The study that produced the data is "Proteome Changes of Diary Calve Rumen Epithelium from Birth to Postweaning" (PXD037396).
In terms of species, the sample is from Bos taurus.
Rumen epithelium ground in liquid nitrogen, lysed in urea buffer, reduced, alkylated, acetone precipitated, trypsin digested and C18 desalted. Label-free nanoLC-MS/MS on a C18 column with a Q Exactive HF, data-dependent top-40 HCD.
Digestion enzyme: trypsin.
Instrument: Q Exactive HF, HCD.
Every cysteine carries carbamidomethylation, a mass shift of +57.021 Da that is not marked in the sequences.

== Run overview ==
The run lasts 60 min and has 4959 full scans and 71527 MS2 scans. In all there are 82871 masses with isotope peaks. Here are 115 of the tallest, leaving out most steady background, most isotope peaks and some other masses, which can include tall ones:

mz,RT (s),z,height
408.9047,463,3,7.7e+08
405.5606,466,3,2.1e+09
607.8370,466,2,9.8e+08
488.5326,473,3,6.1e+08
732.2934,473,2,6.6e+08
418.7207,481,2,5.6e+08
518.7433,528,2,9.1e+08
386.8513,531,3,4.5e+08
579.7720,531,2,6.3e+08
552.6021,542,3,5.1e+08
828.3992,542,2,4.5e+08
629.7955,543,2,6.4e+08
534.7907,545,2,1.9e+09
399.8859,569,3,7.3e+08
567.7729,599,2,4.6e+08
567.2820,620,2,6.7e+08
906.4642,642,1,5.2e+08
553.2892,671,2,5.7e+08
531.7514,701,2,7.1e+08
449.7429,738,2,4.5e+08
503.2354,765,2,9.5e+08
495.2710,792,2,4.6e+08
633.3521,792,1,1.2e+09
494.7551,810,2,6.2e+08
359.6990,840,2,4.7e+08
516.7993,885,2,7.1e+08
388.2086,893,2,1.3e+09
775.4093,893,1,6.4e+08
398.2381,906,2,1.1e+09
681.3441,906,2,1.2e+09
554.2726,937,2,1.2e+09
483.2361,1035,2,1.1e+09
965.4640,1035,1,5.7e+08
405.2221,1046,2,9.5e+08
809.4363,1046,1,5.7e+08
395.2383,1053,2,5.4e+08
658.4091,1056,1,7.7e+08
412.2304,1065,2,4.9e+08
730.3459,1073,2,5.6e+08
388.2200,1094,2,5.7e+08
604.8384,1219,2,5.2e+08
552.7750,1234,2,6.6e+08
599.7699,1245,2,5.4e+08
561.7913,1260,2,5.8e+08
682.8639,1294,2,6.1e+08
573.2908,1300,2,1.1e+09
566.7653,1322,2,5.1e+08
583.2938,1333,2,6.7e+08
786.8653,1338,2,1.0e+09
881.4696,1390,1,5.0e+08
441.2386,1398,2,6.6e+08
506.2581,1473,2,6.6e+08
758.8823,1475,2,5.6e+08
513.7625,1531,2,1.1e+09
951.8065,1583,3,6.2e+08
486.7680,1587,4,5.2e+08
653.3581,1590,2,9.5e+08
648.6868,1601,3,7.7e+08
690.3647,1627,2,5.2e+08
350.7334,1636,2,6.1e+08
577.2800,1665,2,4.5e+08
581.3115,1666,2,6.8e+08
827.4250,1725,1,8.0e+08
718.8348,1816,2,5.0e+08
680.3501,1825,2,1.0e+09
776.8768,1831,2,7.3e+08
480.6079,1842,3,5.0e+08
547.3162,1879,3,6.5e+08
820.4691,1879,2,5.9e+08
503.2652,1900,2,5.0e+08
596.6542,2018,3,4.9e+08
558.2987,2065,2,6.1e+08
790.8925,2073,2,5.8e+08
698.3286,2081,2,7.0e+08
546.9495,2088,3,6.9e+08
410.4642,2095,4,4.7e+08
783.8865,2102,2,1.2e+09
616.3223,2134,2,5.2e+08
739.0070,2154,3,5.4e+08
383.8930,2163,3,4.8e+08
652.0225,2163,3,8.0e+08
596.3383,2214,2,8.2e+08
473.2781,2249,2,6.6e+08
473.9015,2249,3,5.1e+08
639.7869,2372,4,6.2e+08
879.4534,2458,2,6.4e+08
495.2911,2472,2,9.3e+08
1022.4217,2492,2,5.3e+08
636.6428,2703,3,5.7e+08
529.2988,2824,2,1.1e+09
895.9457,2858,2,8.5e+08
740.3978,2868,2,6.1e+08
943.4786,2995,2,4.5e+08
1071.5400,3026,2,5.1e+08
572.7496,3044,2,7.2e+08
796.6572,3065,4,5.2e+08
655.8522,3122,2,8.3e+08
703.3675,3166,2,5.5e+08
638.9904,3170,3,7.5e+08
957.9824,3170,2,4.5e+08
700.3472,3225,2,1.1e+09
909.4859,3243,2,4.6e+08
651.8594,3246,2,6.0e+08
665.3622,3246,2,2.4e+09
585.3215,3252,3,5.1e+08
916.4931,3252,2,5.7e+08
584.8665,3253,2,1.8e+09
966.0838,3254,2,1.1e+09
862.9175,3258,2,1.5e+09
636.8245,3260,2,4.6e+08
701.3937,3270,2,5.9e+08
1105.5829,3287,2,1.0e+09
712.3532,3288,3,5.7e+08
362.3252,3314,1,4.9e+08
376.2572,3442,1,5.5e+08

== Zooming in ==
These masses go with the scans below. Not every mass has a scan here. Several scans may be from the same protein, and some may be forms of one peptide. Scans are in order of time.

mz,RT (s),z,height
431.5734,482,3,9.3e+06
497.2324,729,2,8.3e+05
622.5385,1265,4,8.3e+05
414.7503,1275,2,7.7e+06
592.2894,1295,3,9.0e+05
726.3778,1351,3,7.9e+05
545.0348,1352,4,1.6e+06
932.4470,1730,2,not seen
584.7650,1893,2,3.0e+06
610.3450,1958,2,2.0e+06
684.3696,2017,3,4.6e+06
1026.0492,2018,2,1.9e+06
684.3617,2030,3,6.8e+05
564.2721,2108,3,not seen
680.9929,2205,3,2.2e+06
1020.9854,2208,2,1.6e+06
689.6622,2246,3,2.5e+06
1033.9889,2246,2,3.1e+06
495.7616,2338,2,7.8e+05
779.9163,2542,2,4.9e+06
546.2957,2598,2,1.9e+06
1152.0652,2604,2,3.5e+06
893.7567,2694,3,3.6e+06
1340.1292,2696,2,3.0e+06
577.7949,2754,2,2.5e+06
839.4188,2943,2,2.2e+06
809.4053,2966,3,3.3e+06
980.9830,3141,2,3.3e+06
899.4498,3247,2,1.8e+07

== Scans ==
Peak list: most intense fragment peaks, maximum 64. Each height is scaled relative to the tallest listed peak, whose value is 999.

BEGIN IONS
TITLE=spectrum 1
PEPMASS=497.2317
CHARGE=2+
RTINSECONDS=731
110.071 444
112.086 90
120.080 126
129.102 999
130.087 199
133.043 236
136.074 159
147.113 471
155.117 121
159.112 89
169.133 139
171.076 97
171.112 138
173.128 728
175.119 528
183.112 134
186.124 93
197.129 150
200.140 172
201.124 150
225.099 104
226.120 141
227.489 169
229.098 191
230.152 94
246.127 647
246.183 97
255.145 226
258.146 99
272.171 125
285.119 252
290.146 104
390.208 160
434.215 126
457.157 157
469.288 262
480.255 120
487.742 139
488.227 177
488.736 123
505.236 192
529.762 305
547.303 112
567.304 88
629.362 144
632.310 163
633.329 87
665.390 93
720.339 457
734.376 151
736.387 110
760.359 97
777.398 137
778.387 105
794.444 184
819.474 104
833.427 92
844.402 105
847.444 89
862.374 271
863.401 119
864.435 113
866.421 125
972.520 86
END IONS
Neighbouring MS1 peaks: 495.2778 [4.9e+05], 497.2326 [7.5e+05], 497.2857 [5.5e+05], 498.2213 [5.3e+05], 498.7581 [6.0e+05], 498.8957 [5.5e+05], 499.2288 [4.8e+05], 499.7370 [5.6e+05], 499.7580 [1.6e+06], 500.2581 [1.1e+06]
Peaks accounted for: 147.113 y1+, 246.183 y2+, 720.339 y6+, 833.427 y7+, 129.102 y1-H2O+, 130.087 y1-NH3+, 133.043 a1+, 246.127 a2+, 488.227 precursor-H2O++
Proposed peptide: CLDEETVK
ID confidence: firm
Source protein: Polyunsaturated fatty acid lipoxygenase ALOX15 (ALOX15B, F1MXW0)

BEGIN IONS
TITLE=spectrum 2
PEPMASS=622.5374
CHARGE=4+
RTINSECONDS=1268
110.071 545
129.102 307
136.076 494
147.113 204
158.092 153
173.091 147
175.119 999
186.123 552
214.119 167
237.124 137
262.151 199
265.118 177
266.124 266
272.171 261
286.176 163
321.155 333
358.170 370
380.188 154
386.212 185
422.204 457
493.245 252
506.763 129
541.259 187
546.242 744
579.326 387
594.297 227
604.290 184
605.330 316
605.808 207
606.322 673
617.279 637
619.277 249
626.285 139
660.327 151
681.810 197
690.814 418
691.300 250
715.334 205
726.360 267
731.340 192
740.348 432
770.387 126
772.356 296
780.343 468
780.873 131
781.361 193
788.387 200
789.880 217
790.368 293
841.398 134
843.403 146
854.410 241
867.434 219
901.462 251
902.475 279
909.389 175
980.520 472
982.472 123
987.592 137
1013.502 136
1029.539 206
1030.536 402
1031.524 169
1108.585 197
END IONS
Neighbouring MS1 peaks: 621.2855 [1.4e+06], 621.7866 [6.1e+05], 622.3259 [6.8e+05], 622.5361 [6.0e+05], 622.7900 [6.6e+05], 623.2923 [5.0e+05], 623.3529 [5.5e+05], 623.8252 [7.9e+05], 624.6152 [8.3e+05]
Peaks accounted for: 175.119 y1+, 272.171 y2+, 386.212 y3+, 546.242 y4+, 617.279 y5+, 780.343 y6+, 909.389 y7+, 380.188 b3+, 626.285 b10++, 690.814 b11++, 740.348 b12++, 789.880 b13++, 854.410 b14++, 158.092 y1-NH3+, 982.472 b8-H2O+, 681.810 b11-H2O++, 731.340 b12-H2O++, 780.873 b13-H2O++, 781.361 b13-NH3++, 110.071 imm(H), 136.076 imm(Y)
Proposed peptide: EIHKEEYAHNEVVEYACNPR
ID confidence: firm
Source protein: Complement factor H (CFH, Q28085)

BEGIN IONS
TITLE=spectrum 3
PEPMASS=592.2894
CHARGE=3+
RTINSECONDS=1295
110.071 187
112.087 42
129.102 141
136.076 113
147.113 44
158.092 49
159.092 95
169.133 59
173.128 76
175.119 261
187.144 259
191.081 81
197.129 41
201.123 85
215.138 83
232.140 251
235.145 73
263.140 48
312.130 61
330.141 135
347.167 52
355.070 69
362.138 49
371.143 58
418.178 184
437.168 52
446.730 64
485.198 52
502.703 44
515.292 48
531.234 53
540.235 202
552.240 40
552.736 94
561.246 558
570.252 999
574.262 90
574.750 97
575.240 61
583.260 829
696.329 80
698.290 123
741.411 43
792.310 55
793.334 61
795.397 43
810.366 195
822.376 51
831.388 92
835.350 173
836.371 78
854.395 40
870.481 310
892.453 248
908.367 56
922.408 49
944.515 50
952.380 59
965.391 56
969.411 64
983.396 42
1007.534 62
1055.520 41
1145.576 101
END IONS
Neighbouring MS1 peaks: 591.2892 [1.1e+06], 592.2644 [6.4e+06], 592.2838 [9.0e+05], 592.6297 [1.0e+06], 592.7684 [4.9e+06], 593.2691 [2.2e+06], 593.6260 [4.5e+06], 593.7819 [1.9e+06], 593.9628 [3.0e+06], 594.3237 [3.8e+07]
Peaks accounted for: 175.119 y1+, 870.481 y7+, 1007.534 y8+, 831.388 y13++, 201.123 b2+, 158.092 y1-NH3+, 822.376 y13-H2O++, 173.128 a2+, 110.071 imm(H), 112.087 imm(R-NH3), 159.092 imm(W)
Proposed peptide: ISWEDHHPTLQQQR
ID confidence: good
Source protein: Polyunsaturated fatty acid lipoxygenase ALOX15 (ALOX15B, F1MXW0)

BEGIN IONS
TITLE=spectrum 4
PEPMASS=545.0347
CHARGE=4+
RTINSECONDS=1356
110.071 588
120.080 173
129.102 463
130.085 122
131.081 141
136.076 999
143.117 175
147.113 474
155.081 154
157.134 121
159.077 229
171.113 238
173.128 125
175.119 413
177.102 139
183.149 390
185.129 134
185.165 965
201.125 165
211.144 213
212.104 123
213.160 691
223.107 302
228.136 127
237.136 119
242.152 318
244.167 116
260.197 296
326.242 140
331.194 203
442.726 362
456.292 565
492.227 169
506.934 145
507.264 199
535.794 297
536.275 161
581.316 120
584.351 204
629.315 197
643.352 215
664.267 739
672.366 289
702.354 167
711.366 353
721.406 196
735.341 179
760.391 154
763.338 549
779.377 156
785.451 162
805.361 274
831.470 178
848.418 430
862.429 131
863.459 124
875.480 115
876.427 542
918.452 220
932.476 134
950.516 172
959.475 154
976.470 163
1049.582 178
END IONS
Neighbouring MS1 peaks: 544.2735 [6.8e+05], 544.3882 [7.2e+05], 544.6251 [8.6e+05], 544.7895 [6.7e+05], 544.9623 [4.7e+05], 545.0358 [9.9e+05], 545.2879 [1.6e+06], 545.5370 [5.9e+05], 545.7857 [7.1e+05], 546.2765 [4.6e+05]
Peaks accounted for: 175.119 y1+, 456.292 y4+, 584.351 y5+, 721.406 y6+, 950.516 y9+, 1049.582 y10+, 643.352 y12++, 581.316 y16+++, 159.077 b2+, 131.081 a2+, 110.071 imm(H), 136.076 imm(Y)
Proposed peptide: ASYNNTQIHVVSAAHQPLAR
ID confidence: good
Source protein: Small ribosomal subunit protein uS11m (MRPS11, P82911)

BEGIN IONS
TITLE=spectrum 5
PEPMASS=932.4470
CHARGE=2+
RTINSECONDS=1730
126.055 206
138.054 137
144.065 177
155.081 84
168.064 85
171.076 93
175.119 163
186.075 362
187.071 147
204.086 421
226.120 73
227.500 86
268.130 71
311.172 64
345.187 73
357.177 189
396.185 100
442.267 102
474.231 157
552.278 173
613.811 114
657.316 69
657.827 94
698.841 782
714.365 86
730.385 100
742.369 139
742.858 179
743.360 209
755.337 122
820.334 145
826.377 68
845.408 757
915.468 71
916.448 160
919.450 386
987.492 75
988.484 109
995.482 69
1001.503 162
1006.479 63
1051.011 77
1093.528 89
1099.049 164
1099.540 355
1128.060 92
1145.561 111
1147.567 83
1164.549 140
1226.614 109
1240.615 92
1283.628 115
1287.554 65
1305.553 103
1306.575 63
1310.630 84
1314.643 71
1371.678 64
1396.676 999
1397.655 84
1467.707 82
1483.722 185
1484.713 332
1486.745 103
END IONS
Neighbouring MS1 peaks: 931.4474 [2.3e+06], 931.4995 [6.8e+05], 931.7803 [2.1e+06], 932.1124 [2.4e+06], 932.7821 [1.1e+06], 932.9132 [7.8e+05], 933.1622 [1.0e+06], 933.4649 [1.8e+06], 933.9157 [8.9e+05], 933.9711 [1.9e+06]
Peaks accounted for: no ion series assigned
Proposed peptide: unidentified

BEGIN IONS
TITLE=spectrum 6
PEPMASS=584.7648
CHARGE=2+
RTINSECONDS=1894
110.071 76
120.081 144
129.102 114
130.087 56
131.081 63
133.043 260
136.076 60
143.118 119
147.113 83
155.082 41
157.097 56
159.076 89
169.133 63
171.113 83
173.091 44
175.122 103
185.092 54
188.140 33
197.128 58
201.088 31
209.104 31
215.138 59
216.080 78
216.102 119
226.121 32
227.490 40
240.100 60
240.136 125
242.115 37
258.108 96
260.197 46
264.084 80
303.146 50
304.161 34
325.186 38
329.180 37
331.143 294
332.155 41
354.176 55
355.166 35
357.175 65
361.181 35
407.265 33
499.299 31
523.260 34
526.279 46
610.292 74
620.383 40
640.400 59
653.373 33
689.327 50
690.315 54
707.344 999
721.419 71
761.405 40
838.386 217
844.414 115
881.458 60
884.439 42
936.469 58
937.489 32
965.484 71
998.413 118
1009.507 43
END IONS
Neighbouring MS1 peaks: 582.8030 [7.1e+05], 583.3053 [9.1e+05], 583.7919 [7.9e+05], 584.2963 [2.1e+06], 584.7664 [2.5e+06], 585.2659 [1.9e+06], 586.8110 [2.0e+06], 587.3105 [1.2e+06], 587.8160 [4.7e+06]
Peaks accounted for: 523.260 y5+, 610.292 y6+, 707.344 y7+, 354.176 y7++, 838.386 y8+, 998.413 y9+, 171.113 b2+, 331.143 b3+, 690.315 y7-NH3+, 143.118 a2+, 303.146 a3+, 157.097 int PS-CO, 185.092 int PS, 120.081 imm(F), 133.043 imm(C(cam))
Proposed peptide: GLCMPSGGFSR
ID confidence: firm
Source protein: IF rod domain-containing protein (KRT42, A0A3Q1LSG0)
Probable second peptide in the scan: SAGACTAAAFLK, 2+, precursor 584.30. Ions: 147.113 y1+, 159.076 b2+, 260.197 y2+, 407.265 y3+, 721.419 y7+, 881.458 y8+, 1009.507 y10+

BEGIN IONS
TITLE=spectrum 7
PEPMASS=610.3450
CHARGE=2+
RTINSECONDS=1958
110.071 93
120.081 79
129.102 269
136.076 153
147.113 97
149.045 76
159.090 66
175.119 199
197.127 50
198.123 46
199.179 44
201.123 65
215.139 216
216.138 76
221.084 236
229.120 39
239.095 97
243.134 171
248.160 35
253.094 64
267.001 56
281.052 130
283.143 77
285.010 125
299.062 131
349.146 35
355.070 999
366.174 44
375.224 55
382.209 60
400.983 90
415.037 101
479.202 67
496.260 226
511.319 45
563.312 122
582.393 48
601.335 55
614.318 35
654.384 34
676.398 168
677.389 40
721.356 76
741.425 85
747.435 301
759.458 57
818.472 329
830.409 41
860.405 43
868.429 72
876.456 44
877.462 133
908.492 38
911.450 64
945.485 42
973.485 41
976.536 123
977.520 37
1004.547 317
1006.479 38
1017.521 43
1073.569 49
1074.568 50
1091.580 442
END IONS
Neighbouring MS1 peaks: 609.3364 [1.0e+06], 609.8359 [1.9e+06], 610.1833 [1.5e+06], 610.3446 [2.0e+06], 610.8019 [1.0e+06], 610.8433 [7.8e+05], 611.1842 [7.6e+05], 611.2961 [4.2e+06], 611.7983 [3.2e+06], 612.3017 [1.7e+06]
Peaks accounted for: 175.119 y1+, 563.312 y5+, 676.398 y6+, 747.435 y7+, 818.472 y8+, 1004.547 y9+, 1091.580 y10+, 1073.569 y10-H2O+, 198.123 b2-H2O+, 601.335 precursor-H2O++, 159.090 imm(W), 1074.568 y10-H2O+ isotope
Proposed peptide: KSWAALSSLTR
ID confidence: firm
Source protein: Ladinin 1 (LAD1, A0A3S5ZP82)

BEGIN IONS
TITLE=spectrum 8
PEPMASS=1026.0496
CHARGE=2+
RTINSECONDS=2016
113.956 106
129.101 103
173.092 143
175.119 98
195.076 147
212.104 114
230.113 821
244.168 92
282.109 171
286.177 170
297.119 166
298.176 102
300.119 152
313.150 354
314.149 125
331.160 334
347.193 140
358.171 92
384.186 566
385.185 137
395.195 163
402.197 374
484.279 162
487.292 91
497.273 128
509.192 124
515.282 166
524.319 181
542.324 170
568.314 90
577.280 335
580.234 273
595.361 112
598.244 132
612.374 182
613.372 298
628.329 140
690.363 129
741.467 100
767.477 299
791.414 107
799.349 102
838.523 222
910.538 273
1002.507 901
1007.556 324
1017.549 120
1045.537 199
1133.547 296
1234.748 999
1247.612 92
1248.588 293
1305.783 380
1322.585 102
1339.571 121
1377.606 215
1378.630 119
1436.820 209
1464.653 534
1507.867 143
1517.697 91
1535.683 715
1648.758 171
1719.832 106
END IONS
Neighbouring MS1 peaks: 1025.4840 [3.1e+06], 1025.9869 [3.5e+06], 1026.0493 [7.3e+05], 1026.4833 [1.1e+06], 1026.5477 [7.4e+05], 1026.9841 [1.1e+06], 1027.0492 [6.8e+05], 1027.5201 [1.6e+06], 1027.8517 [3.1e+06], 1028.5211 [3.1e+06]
Peaks accounted for: 244.168 y2+, 767.477 y7+, 838.523 y8+, 1234.748 y12+, 1305.783 y13+, 1436.820 y14+, 1507.867 y15+, 314.149 b3+, 129.101 y1-H2O+, 297.119 b3-NH3+, 598.244 b6-NH3+, 799.349 b8-H2O+, 1017.549 precursor-NH3++, 298.176 int PSL, 524.319 int PALNK
Proposed peptide: QGQETAMAPSLVAPALNKPK
ID confidence: good
Source protein: Microtubule-associated protein RP/EB family member 1 (MAPRE1, Q3ZBD9)

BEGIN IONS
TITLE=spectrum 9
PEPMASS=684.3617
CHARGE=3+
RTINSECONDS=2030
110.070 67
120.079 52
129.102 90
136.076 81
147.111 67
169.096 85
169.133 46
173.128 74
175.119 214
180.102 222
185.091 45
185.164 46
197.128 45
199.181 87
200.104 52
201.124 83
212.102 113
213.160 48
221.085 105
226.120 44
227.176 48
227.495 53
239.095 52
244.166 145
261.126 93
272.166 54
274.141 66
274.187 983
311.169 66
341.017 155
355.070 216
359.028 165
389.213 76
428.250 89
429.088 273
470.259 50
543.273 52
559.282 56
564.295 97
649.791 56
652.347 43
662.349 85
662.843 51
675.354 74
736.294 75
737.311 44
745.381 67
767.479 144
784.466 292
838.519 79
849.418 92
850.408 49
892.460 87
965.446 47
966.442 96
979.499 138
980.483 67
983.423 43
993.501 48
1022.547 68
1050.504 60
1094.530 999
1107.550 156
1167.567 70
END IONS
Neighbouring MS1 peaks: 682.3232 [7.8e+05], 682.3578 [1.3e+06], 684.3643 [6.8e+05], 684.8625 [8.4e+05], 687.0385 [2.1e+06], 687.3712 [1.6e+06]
Same neutral mass as scan 8, in a different charge state and at about the same time. The peaks in common include scan 8's y2+, y7+ and y8+.
Peaks accounted for: 147.111 y1+, 244.166 y2+, 767.479 y7+, 838.519 y8+, 129.102 y1-H2O+, 983.423 b10-H2O+
Proposed peptide: QGQETAMAPSLVAPALNKPK
ID confidence: tentative
Source protein: Microtubule-associated protein RP/EB family member 1 (MAPRE1, Q3ZBD9), if the peptide is right

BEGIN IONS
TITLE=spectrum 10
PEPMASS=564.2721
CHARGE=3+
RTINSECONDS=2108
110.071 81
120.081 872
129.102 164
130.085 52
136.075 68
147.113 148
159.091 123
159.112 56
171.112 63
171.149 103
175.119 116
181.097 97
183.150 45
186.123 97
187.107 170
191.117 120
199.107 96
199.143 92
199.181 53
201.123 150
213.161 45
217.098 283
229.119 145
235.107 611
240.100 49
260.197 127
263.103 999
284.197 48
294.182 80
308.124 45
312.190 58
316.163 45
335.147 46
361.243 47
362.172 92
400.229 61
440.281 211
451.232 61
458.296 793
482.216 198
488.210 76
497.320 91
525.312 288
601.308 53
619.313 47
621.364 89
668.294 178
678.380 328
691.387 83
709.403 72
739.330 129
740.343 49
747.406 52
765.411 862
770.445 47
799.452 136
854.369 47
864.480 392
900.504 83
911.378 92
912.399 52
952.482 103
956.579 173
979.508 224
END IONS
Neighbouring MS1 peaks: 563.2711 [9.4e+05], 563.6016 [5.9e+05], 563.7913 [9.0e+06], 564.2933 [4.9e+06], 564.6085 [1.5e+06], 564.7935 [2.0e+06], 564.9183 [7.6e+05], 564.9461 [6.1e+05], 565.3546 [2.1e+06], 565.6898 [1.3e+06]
Peaks accounted for: 175.119 y1+, 335.147 y2+, 482.216 y3+, 668.294 y4+, 739.330 y5+, 911.378 y7+, 525.312 b5+, 709.403 b7+, 952.482 b10+, 691.387 b7-H2O+, 497.320 a5+, 120.081 imm(F), 159.091 imm(W)
Proposed peptide: SRPLAPSAGDAWFCR
ID confidence: firm
Source protein: Polyunsaturated fatty acid lipoxygenase ALOX15 (ALOX15B, F1MXW0)
Probable second peptide in the scan: FDVSGYPTIK, 2+, precursor 563.79. Ions: 147.113 y1+, 260.197 y2+, 263.103 b2+, 361.243 y3+, 362.172 b3+, 458.296 y4+, 678.380 y6+, 765.411 y7+, 864.480 y8+, 979.508 y9+

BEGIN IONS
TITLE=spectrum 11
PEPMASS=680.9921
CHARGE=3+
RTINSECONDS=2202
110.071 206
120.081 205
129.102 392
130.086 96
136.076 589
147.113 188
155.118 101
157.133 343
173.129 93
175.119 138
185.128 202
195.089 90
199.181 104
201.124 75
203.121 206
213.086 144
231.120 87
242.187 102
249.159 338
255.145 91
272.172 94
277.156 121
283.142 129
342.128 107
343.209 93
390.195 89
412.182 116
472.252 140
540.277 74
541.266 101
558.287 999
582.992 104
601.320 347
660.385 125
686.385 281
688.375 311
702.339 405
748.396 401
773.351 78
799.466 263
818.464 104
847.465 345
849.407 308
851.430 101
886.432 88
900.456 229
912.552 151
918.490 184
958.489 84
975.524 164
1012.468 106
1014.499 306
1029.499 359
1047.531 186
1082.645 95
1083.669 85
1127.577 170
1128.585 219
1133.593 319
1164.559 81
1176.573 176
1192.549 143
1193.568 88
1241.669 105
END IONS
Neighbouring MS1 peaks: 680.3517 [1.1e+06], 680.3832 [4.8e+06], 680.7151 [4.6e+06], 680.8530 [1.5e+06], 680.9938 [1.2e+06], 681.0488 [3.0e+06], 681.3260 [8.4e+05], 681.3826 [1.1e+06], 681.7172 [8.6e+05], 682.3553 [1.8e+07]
Peaks accounted for: 175.119 y1+, 272.172 y2+, 343.209 y3+, 472.252 y4+, 702.339 y6+, 849.407 y7+, 1012.468 y8+, 688.375 b6+, 900.456 b8+, 1029.499 b9+, 1192.549 b10+, 255.145 y2-NH3+, 660.385 a6+, 1164.559 a10+, 342.128 int PDE, 120.081 imm(F), 136.076 imm(Y)
Proposed peptide: RPLGTYPDEYFTEEAPR
ID confidence: firm
Source protein: Polyunsaturated fatty acid lipoxygenase ALOX15 (ALOX15B, F1MXW0)
Probable second peptide in the scan: YLQGHSSIAGLLLKPANEK, 3+, precursor 680.38. Ions: 147.113 y1+, 277.156 b2+, 390.195 y3+, 558.287 y5+, 686.385 y6+, 773.351 b7+, 799.466 y7+, 912.552 y8+, 1014.499 b10+, 1127.577 b11+

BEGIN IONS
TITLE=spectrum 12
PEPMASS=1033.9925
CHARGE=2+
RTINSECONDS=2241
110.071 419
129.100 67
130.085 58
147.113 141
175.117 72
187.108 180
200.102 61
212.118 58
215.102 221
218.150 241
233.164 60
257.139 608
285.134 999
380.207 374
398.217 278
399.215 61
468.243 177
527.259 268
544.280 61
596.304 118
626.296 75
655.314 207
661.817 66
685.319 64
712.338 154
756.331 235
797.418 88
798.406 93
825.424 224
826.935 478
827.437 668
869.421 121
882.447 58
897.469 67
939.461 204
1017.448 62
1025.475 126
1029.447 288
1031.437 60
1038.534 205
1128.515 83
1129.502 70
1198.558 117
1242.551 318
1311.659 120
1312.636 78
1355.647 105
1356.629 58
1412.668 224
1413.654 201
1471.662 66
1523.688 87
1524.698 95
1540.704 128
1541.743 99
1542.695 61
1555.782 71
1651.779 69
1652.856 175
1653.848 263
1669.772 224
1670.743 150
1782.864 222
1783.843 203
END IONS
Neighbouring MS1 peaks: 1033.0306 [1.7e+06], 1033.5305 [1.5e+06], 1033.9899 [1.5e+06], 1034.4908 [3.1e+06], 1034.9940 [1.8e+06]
Peaks accounted for: 147.113 y1+, 218.150 y2+, 468.243 y4+, 596.304 y5+, 756.331 y6+, 869.421 y7+, 1029.447 y8+, 1128.515 y9+, 1242.551 y10+, 1355.647 y11+, 1412.668 y12+, 1540.704 y13+, 1669.772 y14+, 1782.864 y15+, 285.134 b2+, 398.217 b3+, 527.259 b4+, 655.314 b5+, 712.338 b6+, 825.424 b7+, 939.461 b8+, 1038.534 b9+, 1198.558 b10+, 1311.659 b11+, 1471.662 b12+, 129.100 y1-H2O+, 130.085 y1-NH3+, 1523.688 y13-NH3+, 1651.779 y14-H2O+, 380.207 b3-H2O+, 257.139 a2+, 1025.475 precursor-NH3++, 110.071 imm(H), 1524.698 y13-NH3+ isotope
Proposed peptide: HFIEQGINVCLCQSYAK
ID confidence: firm
Source protein: Aspartate aminotransferase, mitochondrial (GOT2, P12344)

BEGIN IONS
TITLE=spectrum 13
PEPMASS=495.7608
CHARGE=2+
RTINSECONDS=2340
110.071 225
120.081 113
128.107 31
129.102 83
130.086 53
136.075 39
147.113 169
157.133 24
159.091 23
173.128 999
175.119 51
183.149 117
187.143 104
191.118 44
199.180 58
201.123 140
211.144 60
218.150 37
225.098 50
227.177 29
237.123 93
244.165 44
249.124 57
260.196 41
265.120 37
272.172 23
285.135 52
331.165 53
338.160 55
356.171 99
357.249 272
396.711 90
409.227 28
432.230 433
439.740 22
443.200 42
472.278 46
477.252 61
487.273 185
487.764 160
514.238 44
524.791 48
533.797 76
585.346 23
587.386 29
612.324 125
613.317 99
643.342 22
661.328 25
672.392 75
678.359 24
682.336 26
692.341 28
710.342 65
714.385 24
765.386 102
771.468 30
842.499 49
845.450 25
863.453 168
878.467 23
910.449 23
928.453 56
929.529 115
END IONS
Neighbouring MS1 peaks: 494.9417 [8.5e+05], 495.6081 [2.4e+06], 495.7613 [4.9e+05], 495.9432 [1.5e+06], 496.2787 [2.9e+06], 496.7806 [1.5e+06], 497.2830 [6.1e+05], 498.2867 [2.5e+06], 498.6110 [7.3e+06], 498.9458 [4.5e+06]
Peaks accounted for: 175.119 y1+, 272.172 y2+, 612.324 y5+, 265.120 b2+, 237.123 a2+, 136.075 imm(Y), 159.091 imm(W)
Proposed peptide: TYIPGWPR via the M+1 peak
ID confidence: tentative
Source protein: Polyunsaturated fatty acid lipoxygenase ALOX15 (ALOX15B, F1MXW0), if the peptide is right

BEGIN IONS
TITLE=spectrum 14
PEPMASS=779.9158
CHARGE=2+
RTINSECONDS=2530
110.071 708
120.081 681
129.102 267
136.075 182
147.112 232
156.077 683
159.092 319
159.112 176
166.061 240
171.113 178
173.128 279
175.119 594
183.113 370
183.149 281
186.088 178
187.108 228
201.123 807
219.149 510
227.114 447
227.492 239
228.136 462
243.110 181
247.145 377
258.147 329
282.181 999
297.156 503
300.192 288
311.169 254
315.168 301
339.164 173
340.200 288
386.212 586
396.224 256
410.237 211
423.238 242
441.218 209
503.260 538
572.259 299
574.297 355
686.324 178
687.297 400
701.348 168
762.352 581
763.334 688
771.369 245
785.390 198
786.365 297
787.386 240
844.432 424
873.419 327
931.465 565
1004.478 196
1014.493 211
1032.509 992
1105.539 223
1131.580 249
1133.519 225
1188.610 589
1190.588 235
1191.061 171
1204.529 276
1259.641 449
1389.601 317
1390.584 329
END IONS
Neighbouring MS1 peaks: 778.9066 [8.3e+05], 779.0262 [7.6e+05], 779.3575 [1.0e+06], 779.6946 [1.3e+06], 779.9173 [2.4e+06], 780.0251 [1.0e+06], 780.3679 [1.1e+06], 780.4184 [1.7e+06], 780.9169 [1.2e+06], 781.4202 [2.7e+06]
Peaks accounted for: 156.077 y1+, 227.114 y2+, 340.200 y3+, 503.260 y4+, 574.297 y5+, 844.432 y8+, 931.465 y9+, 1032.509 y10+, 1131.580 y11+, 1188.610 y12+, 1259.641 y13+, 201.123 b2+, 300.192 b3+, 1014.493 y10-H2O+, 183.113 b2-H2O+, 282.181 b3-H2O+, 410.237 b5-H2O+, 173.128 a2+, 159.112 int SV-CO, 171.113 int VA, 187.108 int SV, 228.136 int VAG, 258.147 int SVA, 315.168 int SVAG, 110.071 imm(H), 136.075 imm(Y)
Proposed peptide: ISVAGVTSGNVAYLAH
ID confidence: firm
Source protein: Aspartate aminotransferase, mitochondrial (GOT2, P12344)

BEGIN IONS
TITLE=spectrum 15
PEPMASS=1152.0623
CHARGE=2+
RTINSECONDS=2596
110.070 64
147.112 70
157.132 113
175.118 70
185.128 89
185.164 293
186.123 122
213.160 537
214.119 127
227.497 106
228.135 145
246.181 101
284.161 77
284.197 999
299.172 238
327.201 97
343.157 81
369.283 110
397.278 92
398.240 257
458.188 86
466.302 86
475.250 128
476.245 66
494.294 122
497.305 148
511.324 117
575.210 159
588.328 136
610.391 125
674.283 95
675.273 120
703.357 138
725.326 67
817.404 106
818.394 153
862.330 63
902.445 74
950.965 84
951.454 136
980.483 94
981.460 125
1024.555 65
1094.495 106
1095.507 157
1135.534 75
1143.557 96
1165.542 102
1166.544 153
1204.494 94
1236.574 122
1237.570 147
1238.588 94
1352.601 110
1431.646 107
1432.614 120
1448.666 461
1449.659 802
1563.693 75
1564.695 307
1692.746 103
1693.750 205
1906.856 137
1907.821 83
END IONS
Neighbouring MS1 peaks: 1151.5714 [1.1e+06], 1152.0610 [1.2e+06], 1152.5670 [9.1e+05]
Peaks accounted for: 147.112 y1+, 246.181 y2+, 475.250 y4+, 588.328 y5+, 703.357 y6+, 818.394 y7+, 981.460 y8+, 1095.507 y9+, 1166.544 y10+, 1237.570 y11+, 1352.601 y12+, 1449.659 y13+, 725.326 y13++, 1564.695 y14+, 1693.750 y15+, 1906.856 y17+, 213.160 b2+, 284.197 b3+, 397.278 b4+, 511.324 b5+, 610.391 b6+, 1431.646 y13-H2O+, 1432.614 y13-NH3+, 494.294 b5-NH3+, 185.164 a2+, 1143.557 precursor-NH3++, 157.132 int IA-CO, 185.128 int IA, 186.123 int NV-CO, 214.119 int NV, 228.135 int IN, 299.172 int AIN, 327.201 int INV, 398.240 int AINV, 458.188 int NVED
Proposed peptide: VIAINVEDPDAANYN(deam)DINDVK
ID confidence: fair
Other possibilities: VIAINVEDPDAAN(deam)YNDINDVK (speculative); VIAINVEDPDAANYNDINDVK via the M+1 peak (speculative)
Source protein: Inorganic pyrophosphatase (PPA1, P37980)

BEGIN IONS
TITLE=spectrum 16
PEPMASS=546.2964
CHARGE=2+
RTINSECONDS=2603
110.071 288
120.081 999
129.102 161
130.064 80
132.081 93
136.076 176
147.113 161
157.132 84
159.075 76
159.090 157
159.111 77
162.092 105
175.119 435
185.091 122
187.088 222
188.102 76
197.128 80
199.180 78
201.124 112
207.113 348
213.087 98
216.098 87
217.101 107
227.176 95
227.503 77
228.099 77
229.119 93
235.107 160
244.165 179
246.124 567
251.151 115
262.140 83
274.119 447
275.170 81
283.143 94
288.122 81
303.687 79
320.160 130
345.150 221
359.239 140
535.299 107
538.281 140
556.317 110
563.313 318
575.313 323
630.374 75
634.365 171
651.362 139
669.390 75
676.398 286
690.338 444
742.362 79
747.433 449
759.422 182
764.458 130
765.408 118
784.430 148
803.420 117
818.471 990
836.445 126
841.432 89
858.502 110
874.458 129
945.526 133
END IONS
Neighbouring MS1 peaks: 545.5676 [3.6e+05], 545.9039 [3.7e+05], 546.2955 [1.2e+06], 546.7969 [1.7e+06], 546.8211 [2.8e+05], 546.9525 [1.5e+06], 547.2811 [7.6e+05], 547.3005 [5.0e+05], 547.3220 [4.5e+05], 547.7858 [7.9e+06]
Relative to scan 7, the neutral mass is about 128.10 Da lighter. Shared peaks include that scan's y1+, y5+, y6+, y7+ and y8+.
Peaks accounted for: 175.119 y1+, 563.313 y5+, 676.398 y6+, 747.433 y7+, 818.471 y8+, 274.119 b2+, 246.124 a2+, 159.090 imm(W)
Proposed peptide: SWAALSSLTR
ID confidence: firm
Source protein: Ladinin 1 (LAD1, A0A3S5ZP82)

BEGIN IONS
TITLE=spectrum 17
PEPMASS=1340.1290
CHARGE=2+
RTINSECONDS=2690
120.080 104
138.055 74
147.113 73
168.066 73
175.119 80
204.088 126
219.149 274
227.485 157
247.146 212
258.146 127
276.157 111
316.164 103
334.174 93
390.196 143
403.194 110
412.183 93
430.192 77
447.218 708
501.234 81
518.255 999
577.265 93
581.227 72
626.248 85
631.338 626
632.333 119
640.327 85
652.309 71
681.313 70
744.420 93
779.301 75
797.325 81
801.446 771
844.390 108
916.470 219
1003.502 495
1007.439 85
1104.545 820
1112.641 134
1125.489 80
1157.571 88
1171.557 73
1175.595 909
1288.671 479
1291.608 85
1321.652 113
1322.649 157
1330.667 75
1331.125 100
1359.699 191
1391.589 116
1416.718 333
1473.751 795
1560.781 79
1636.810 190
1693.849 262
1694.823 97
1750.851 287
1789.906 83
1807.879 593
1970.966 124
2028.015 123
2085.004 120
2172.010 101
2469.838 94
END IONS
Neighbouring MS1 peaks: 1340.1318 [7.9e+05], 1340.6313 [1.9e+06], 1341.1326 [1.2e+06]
Peaks accounted for: 147.113 y1+, 276.157 y2+, 390.196 y3+, 447.218 y4+, 518.255 y5+, 631.338 y6+, 744.420 y7+, 801.446 y8+, 916.470 y9+, 1003.502 y10+, 1104.545 y11+, 1175.595 y12+, 1288.671 y13+, 1359.699 y14+, 1416.718 y15+, 1473.751 y16+, 1636.810 y17+, 1693.849 y18+, 1750.851 y19+, 1807.879 y20+, 1970.966 y21+, 2085.004 y23+, 2172.010 y24+, 247.146 b2+, 334.174 b3+, 1391.589 b16+, 258.146 y2-H2O+, 430.192 y4-NH3+, 501.234 y5-NH3+, 1157.571 y12-H2O+, 316.164 b3-H2O+, 403.194 b4-H2O+, 577.265 b6-H2O+, 219.149 a2+, 1331.125 precursor-H2O++, 120.080 imm(F)
Proposed peptide: FVSSSSGGYGGGYGGALATSDGLLAGNEK
ID confidence: firm
Source protein: Keratin, type I cytoskeletal 19 (KRT19, P08728) (or a close relative)

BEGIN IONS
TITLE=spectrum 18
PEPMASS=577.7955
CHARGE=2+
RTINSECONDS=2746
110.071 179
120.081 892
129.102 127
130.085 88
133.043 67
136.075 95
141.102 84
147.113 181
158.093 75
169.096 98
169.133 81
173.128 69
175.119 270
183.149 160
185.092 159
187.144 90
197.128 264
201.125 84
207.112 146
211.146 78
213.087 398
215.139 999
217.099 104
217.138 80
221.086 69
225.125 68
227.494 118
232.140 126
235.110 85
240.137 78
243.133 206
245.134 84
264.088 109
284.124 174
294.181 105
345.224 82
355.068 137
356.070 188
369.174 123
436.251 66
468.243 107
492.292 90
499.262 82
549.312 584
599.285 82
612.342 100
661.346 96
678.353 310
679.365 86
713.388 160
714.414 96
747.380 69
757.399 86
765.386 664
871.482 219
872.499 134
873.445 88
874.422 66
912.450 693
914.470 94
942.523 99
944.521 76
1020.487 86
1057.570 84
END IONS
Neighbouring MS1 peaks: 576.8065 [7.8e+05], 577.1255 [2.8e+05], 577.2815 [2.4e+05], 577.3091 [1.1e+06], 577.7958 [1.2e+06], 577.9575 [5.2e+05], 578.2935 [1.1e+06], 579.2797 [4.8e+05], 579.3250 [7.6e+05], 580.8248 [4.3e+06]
Peaks accounted for: 175.119 y1+, 232.140 y2+, 345.224 y3+, 492.292 y4+, 549.312 y5+, 678.353 y6+, 765.386 y7+, 912.450 y8+, 243.133 b2+, 158.093 y1-NH3+, 747.380 y7-H2O+, 225.125 b2-H2O+, 215.139 a2+, 120.081 imm(F)
Proposed peptide: EIFSEGFLGR
ID confidence: firm
Source protein: Polyunsaturated fatty acid lipoxygenase ALOX15 (ALOX15B, F1MXW0)
Probable second peptide in the scan: LPAAEVMFCTLNTHK, 3+, precursor 577.96. Ions: 147.113 y1+, 499.262 y4+, 612.342 y5+, 713.388 y6+, 1020.487 y8+

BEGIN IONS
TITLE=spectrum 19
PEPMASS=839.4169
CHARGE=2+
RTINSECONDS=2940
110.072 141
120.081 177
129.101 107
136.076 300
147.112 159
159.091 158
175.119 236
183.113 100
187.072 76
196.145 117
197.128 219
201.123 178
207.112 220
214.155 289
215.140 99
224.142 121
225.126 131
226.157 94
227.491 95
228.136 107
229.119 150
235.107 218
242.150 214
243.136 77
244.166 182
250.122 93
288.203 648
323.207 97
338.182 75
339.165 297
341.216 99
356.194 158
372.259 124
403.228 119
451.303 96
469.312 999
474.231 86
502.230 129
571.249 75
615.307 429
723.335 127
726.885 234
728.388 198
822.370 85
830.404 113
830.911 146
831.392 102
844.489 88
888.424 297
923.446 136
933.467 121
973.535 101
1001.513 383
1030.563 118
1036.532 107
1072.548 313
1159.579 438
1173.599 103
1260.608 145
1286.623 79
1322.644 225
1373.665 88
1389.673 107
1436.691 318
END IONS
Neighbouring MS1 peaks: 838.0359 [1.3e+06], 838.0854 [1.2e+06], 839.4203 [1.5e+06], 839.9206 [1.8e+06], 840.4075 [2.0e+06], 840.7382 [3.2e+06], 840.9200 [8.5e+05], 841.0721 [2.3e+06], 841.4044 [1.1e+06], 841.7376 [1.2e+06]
Peaks accounted for: 175.119 y1+, 288.203 y2+, 403.228 y3+, 615.307 y5+, 728.388 y6+, 888.424 y7+, 1001.513 y8+, 1072.548 y9+, 1159.579 y10+, 1322.644 y11+, 1436.691 y12+, 242.150 b2+, 356.194 b3+, 224.142 b2-H2O+, 225.126 b2-NH3+, 338.182 b3-H2O+, 339.165 b3-NH3+, 502.230 b4-NH3+, 214.155 a2+, 830.404 precursor-H2O++, 830.911 precursor-NH3++, 201.123 int DI-CO, 228.136 int LN, 229.119 int DI, 136.076 imm(Y)
Proposed peptide: QLNYSALCLPDDIR
ID confidence: firm
Source protein: Polyunsaturated fatty acid lipoxygenase ALOX15 (ALOX15B, F1MXW0)

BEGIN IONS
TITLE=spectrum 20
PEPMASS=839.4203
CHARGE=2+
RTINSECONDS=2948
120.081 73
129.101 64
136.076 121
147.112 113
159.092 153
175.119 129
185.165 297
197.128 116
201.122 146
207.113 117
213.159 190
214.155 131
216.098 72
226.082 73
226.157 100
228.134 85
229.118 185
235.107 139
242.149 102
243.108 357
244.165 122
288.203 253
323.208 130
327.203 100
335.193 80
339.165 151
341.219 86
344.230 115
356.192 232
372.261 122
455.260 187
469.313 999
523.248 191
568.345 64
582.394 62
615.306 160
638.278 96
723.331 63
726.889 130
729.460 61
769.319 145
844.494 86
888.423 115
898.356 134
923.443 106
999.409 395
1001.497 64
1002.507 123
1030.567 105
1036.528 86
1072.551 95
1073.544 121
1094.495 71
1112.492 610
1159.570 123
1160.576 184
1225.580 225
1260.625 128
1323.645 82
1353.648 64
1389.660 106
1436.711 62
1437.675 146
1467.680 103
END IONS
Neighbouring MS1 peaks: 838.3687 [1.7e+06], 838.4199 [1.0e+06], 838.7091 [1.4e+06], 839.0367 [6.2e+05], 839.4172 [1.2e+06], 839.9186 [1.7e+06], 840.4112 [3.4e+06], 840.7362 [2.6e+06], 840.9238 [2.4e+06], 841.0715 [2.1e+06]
Same precursor as scan 19 and at about the same time. The peaks in common include scan 19's b3+, y1+, y2+, y5+, y7+, y8+, y9+ and y10+.
Peaks accounted for: 175.119 y1+, 288.203 y2+, 615.306 y5+, 888.423 y7+, 1001.497 y8+, 1072.551 y9+, 1159.570 y10+, 242.149 b2+, 356.192 b3+, 1160.576 b10+, 339.165 b3-NH3+, 214.155 a2+, 136.076 imm(Y)
Proposed peptide: QLNYSALCLPDDIR
ID confidence: firm
Source protein: Polyunsaturated fatty acid lipoxygenase ALOX15 (ALOX15B, F1MXW0)

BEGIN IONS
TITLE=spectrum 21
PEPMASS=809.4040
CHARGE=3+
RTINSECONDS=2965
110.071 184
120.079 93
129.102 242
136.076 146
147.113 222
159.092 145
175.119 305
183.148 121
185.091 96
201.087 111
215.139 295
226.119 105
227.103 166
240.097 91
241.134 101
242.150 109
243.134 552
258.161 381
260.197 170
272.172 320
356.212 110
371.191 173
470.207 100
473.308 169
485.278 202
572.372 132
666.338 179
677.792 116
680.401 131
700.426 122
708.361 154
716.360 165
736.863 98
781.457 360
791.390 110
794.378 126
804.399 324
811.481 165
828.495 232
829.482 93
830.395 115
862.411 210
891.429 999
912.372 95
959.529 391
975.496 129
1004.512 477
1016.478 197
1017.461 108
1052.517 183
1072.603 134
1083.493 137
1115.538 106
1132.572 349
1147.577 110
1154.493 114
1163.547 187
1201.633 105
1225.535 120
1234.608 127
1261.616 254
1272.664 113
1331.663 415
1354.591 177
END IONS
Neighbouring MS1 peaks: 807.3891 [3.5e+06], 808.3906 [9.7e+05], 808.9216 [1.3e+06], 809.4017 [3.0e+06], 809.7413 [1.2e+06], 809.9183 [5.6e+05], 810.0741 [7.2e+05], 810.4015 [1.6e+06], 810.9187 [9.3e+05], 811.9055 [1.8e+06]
Peaks accounted for: 147.113 y1+, 260.197 y2+, 473.308 y4+, 572.372 y5+, 700.426 y6+, 828.495 y7+, 959.529 y8+, 1072.603 y9+, 1201.633 y10+, 1154.493 b12+, 1225.535 b13+, 1354.591 b14+, 677.792 b14++, 129.102 y1-H2O+, 811.481 y7-NH3+, 226.119 b2-NH3+
Proposed peptide: KNPGVGNGDDEAAELMQQVNVLK
ID confidence: good
Source protein: Microtubule-associated protein RP/EB family member 1 (MAPRE1, Q3ZBD9)
Probable second peptide in the scan: ELLEQISGFDNVPR, 2+, precursor 808.92. Ions: 175.119 y1+, 243.134 b2+, 272.172 y2+, 485.278 y4+, 804.399 y7+, 891.429 y8+, 1004.512 y9+, 1132.572 y10+, 1261.616 y11+

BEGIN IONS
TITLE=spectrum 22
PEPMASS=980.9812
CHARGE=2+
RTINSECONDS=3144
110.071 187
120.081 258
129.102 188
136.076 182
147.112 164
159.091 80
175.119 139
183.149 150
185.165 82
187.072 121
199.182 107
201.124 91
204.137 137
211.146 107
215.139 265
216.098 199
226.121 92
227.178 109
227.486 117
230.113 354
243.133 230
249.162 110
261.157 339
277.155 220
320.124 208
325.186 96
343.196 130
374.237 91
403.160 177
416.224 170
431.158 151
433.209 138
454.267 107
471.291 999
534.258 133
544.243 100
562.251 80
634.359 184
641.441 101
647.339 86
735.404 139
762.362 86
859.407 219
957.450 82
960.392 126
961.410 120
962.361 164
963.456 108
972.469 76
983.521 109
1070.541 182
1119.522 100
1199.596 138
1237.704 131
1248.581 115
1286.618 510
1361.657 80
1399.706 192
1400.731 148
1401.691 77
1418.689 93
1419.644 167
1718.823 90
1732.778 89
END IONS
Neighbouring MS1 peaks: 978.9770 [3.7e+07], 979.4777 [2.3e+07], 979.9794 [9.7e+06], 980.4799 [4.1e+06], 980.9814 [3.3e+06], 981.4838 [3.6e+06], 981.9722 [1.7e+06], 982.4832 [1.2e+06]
Peaks accounted for: 147.112 y1+, 261.157 y2+, 374.237 y3+, 471.291 y4+, 634.359 y5+, 735.404 y6+, 983.521 y8+, 1070.541 y9+, 1199.596 y10+, 1286.618 y11+, 1399.706 y12+, 1718.823 y15+, 243.133 b2+, 562.251 b5+, 762.362 b7+, 129.102 y1-H2O+, 454.267 y4-NH3+, 544.243 b5-H2O+, 961.410 b9-NH3+, 215.139 a2+, 534.258 a5+, 972.469 precursor-NH3++, 201.124 int LS, 320.124 int N(deam)GF, 325.186 int PLN, 433.209 int N(deam)GFL, 120.081 imm(F), 136.076 imm(Y)
Proposed peptide: IEN(deam)GFLSESTFTYPLNK
ID confidence: good
Source protein: Complement factor H (CFH, Q28085)

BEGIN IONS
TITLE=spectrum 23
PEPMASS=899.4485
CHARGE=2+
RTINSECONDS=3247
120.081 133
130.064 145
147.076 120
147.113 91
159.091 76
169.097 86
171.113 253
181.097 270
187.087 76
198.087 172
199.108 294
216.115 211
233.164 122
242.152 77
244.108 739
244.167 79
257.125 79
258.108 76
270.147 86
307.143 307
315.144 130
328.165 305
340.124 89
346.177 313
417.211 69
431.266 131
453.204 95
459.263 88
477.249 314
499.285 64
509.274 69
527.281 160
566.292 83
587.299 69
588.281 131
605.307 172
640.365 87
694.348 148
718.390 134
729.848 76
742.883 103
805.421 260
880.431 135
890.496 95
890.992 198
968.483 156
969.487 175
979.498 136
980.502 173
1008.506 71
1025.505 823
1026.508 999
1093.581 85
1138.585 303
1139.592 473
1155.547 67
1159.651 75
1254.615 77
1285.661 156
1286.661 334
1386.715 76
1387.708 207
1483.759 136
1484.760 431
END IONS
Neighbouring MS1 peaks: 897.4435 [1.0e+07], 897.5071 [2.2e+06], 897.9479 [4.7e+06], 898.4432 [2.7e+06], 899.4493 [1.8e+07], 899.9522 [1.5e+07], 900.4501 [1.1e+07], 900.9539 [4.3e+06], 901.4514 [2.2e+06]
Peaks accounted for: 147.113 y1+, 307.143 y2+, 477.249 y4+, 605.307 y5+, 718.390 y6+, 805.421 y7+, 968.483 y8+, 1025.505 y9+, 1138.585 y10+, 1285.661 y11+, 1386.715 y12+, 1483.759 y13+, 244.108 b2+, 315.144 b3+, 588.281 y5-NH3+, 216.115 a2+, 270.147 int APT, 328.165 int PTF-H2O, 346.177 int PTF, 417.211 int APTF, 459.263 int PTFI, 120.081 imm(F), 159.091 imm(W), 969.487 y8+ isotope, 1026.508 y9+ isotope
Proposed peptide: GWAPTFIGYSLQGLCK
ID confidence: firm
Source protein: Solute carrier family 25 member 3 (SLC25A3, P12234)

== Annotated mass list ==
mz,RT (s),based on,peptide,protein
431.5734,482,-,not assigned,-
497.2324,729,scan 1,CLDEETVK,ALOX15B
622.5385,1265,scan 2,EIHKEEYAHNEVVEYACNPR,CFH
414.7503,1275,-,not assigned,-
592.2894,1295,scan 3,ISWEDHHPTLQQQR,ALOX15B
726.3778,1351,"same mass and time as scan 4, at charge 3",ASYNNTQIHVVSAAHQPLAR,MRPS11
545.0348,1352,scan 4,ASYNNTQIHVVSAAHQPLAR,MRPS11
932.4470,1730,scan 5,not assigned,-
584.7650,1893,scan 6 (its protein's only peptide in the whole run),GLCMPSGGFSR,KRT42 (rests on one peptide)
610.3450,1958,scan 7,KSWAALSSLTR,LAD1
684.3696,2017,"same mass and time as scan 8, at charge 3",QGQETAMAPSLVAPALNKPK,MAPRE1
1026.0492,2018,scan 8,QGQETAMAPSLVAPALNKPK,MAPRE1
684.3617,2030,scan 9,QGQETAMAPSLVAPALNKPK (uncertain),"MAPRE1, if the peptide is right"
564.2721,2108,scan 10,SRPLAPSAGDAWFCR,ALOX15B
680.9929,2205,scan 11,RPLGTYPDEYFTEEAPR,ALOX15B
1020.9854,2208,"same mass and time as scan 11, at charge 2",RPLGTYPDEYFTEEAPR,ALOX15B
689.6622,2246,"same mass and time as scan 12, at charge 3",HFIEQGINVCLCQSYAK,GOT2
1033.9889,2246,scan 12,HFIEQGINVCLCQSYAK,GOT2
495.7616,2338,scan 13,TYIPGWPR via the M+1 peak (only a guess),"ALOX15B, if the peptide is right"
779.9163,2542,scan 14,ISVAGVTSGNVAYLAH,GOT2
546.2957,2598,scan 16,SWAALSSLTR,LAD1
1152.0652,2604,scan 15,VIAINVEDPDAANYN(deam)DINDVK (modification uncertain),PPA1
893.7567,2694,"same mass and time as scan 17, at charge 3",FVSSSSGGYGGGYGGALATSDGLLAGNEK,KRT19 (or a close relative)
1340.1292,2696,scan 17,FVSSSSGGYGGGYGGALATSDGLLAGNEK,KRT19 (or a close relative)
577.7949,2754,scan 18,EIFSEGFLGR,ALOX15B
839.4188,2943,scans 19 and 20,QLNYSALCLPDDIR,ALOX15B
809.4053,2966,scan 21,KNPGVGNGDDEAAELMQQVNVLK,MAPRE1
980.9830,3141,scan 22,IEN(deam)GFLSESTFTYPLNK,CFH
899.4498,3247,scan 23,GWAPTFIGYSLQGLCK,SLC25A3

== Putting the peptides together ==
- Scans 1, 3, 10, 11, 18, 19 and 20: 6 peptides of Polyunsaturated fatty acid lipoxygenase ALOX15 (ALOX15B, F1MXW0). These scans cover residues 77-91, 126-139, 162-169, 449-462, 515-524 and 619-635 of its 677 residues. Scan 13 may belong here too.
- Scans 2 and 22: 2 peptides of Complement factor H (CFH, Q28085). These scans cover residues 453-469 and 642-661 of its 1236 residues.
- Scans 7 and 16: 2 peptides of Ladinin 1 (LAD1, A0A3S5ZP82). These scans cover residues 6-16 of its 668 residues.
- Scans 8 and 21: 2 peptides of Microtubule-associated protein RP/EB family member 1 (MAPRE1, Q3ZBD9). These scans cover residues 131-150 and 182-204 of its 268 residues. Scan 9 may belong here too.
- Scans 12 and 14: 2 peptides of Aspartate aminotransferase, mitochondrial (GOT2, P12344). These scans cover residues 263-279 and 408-423 of its 430 residues.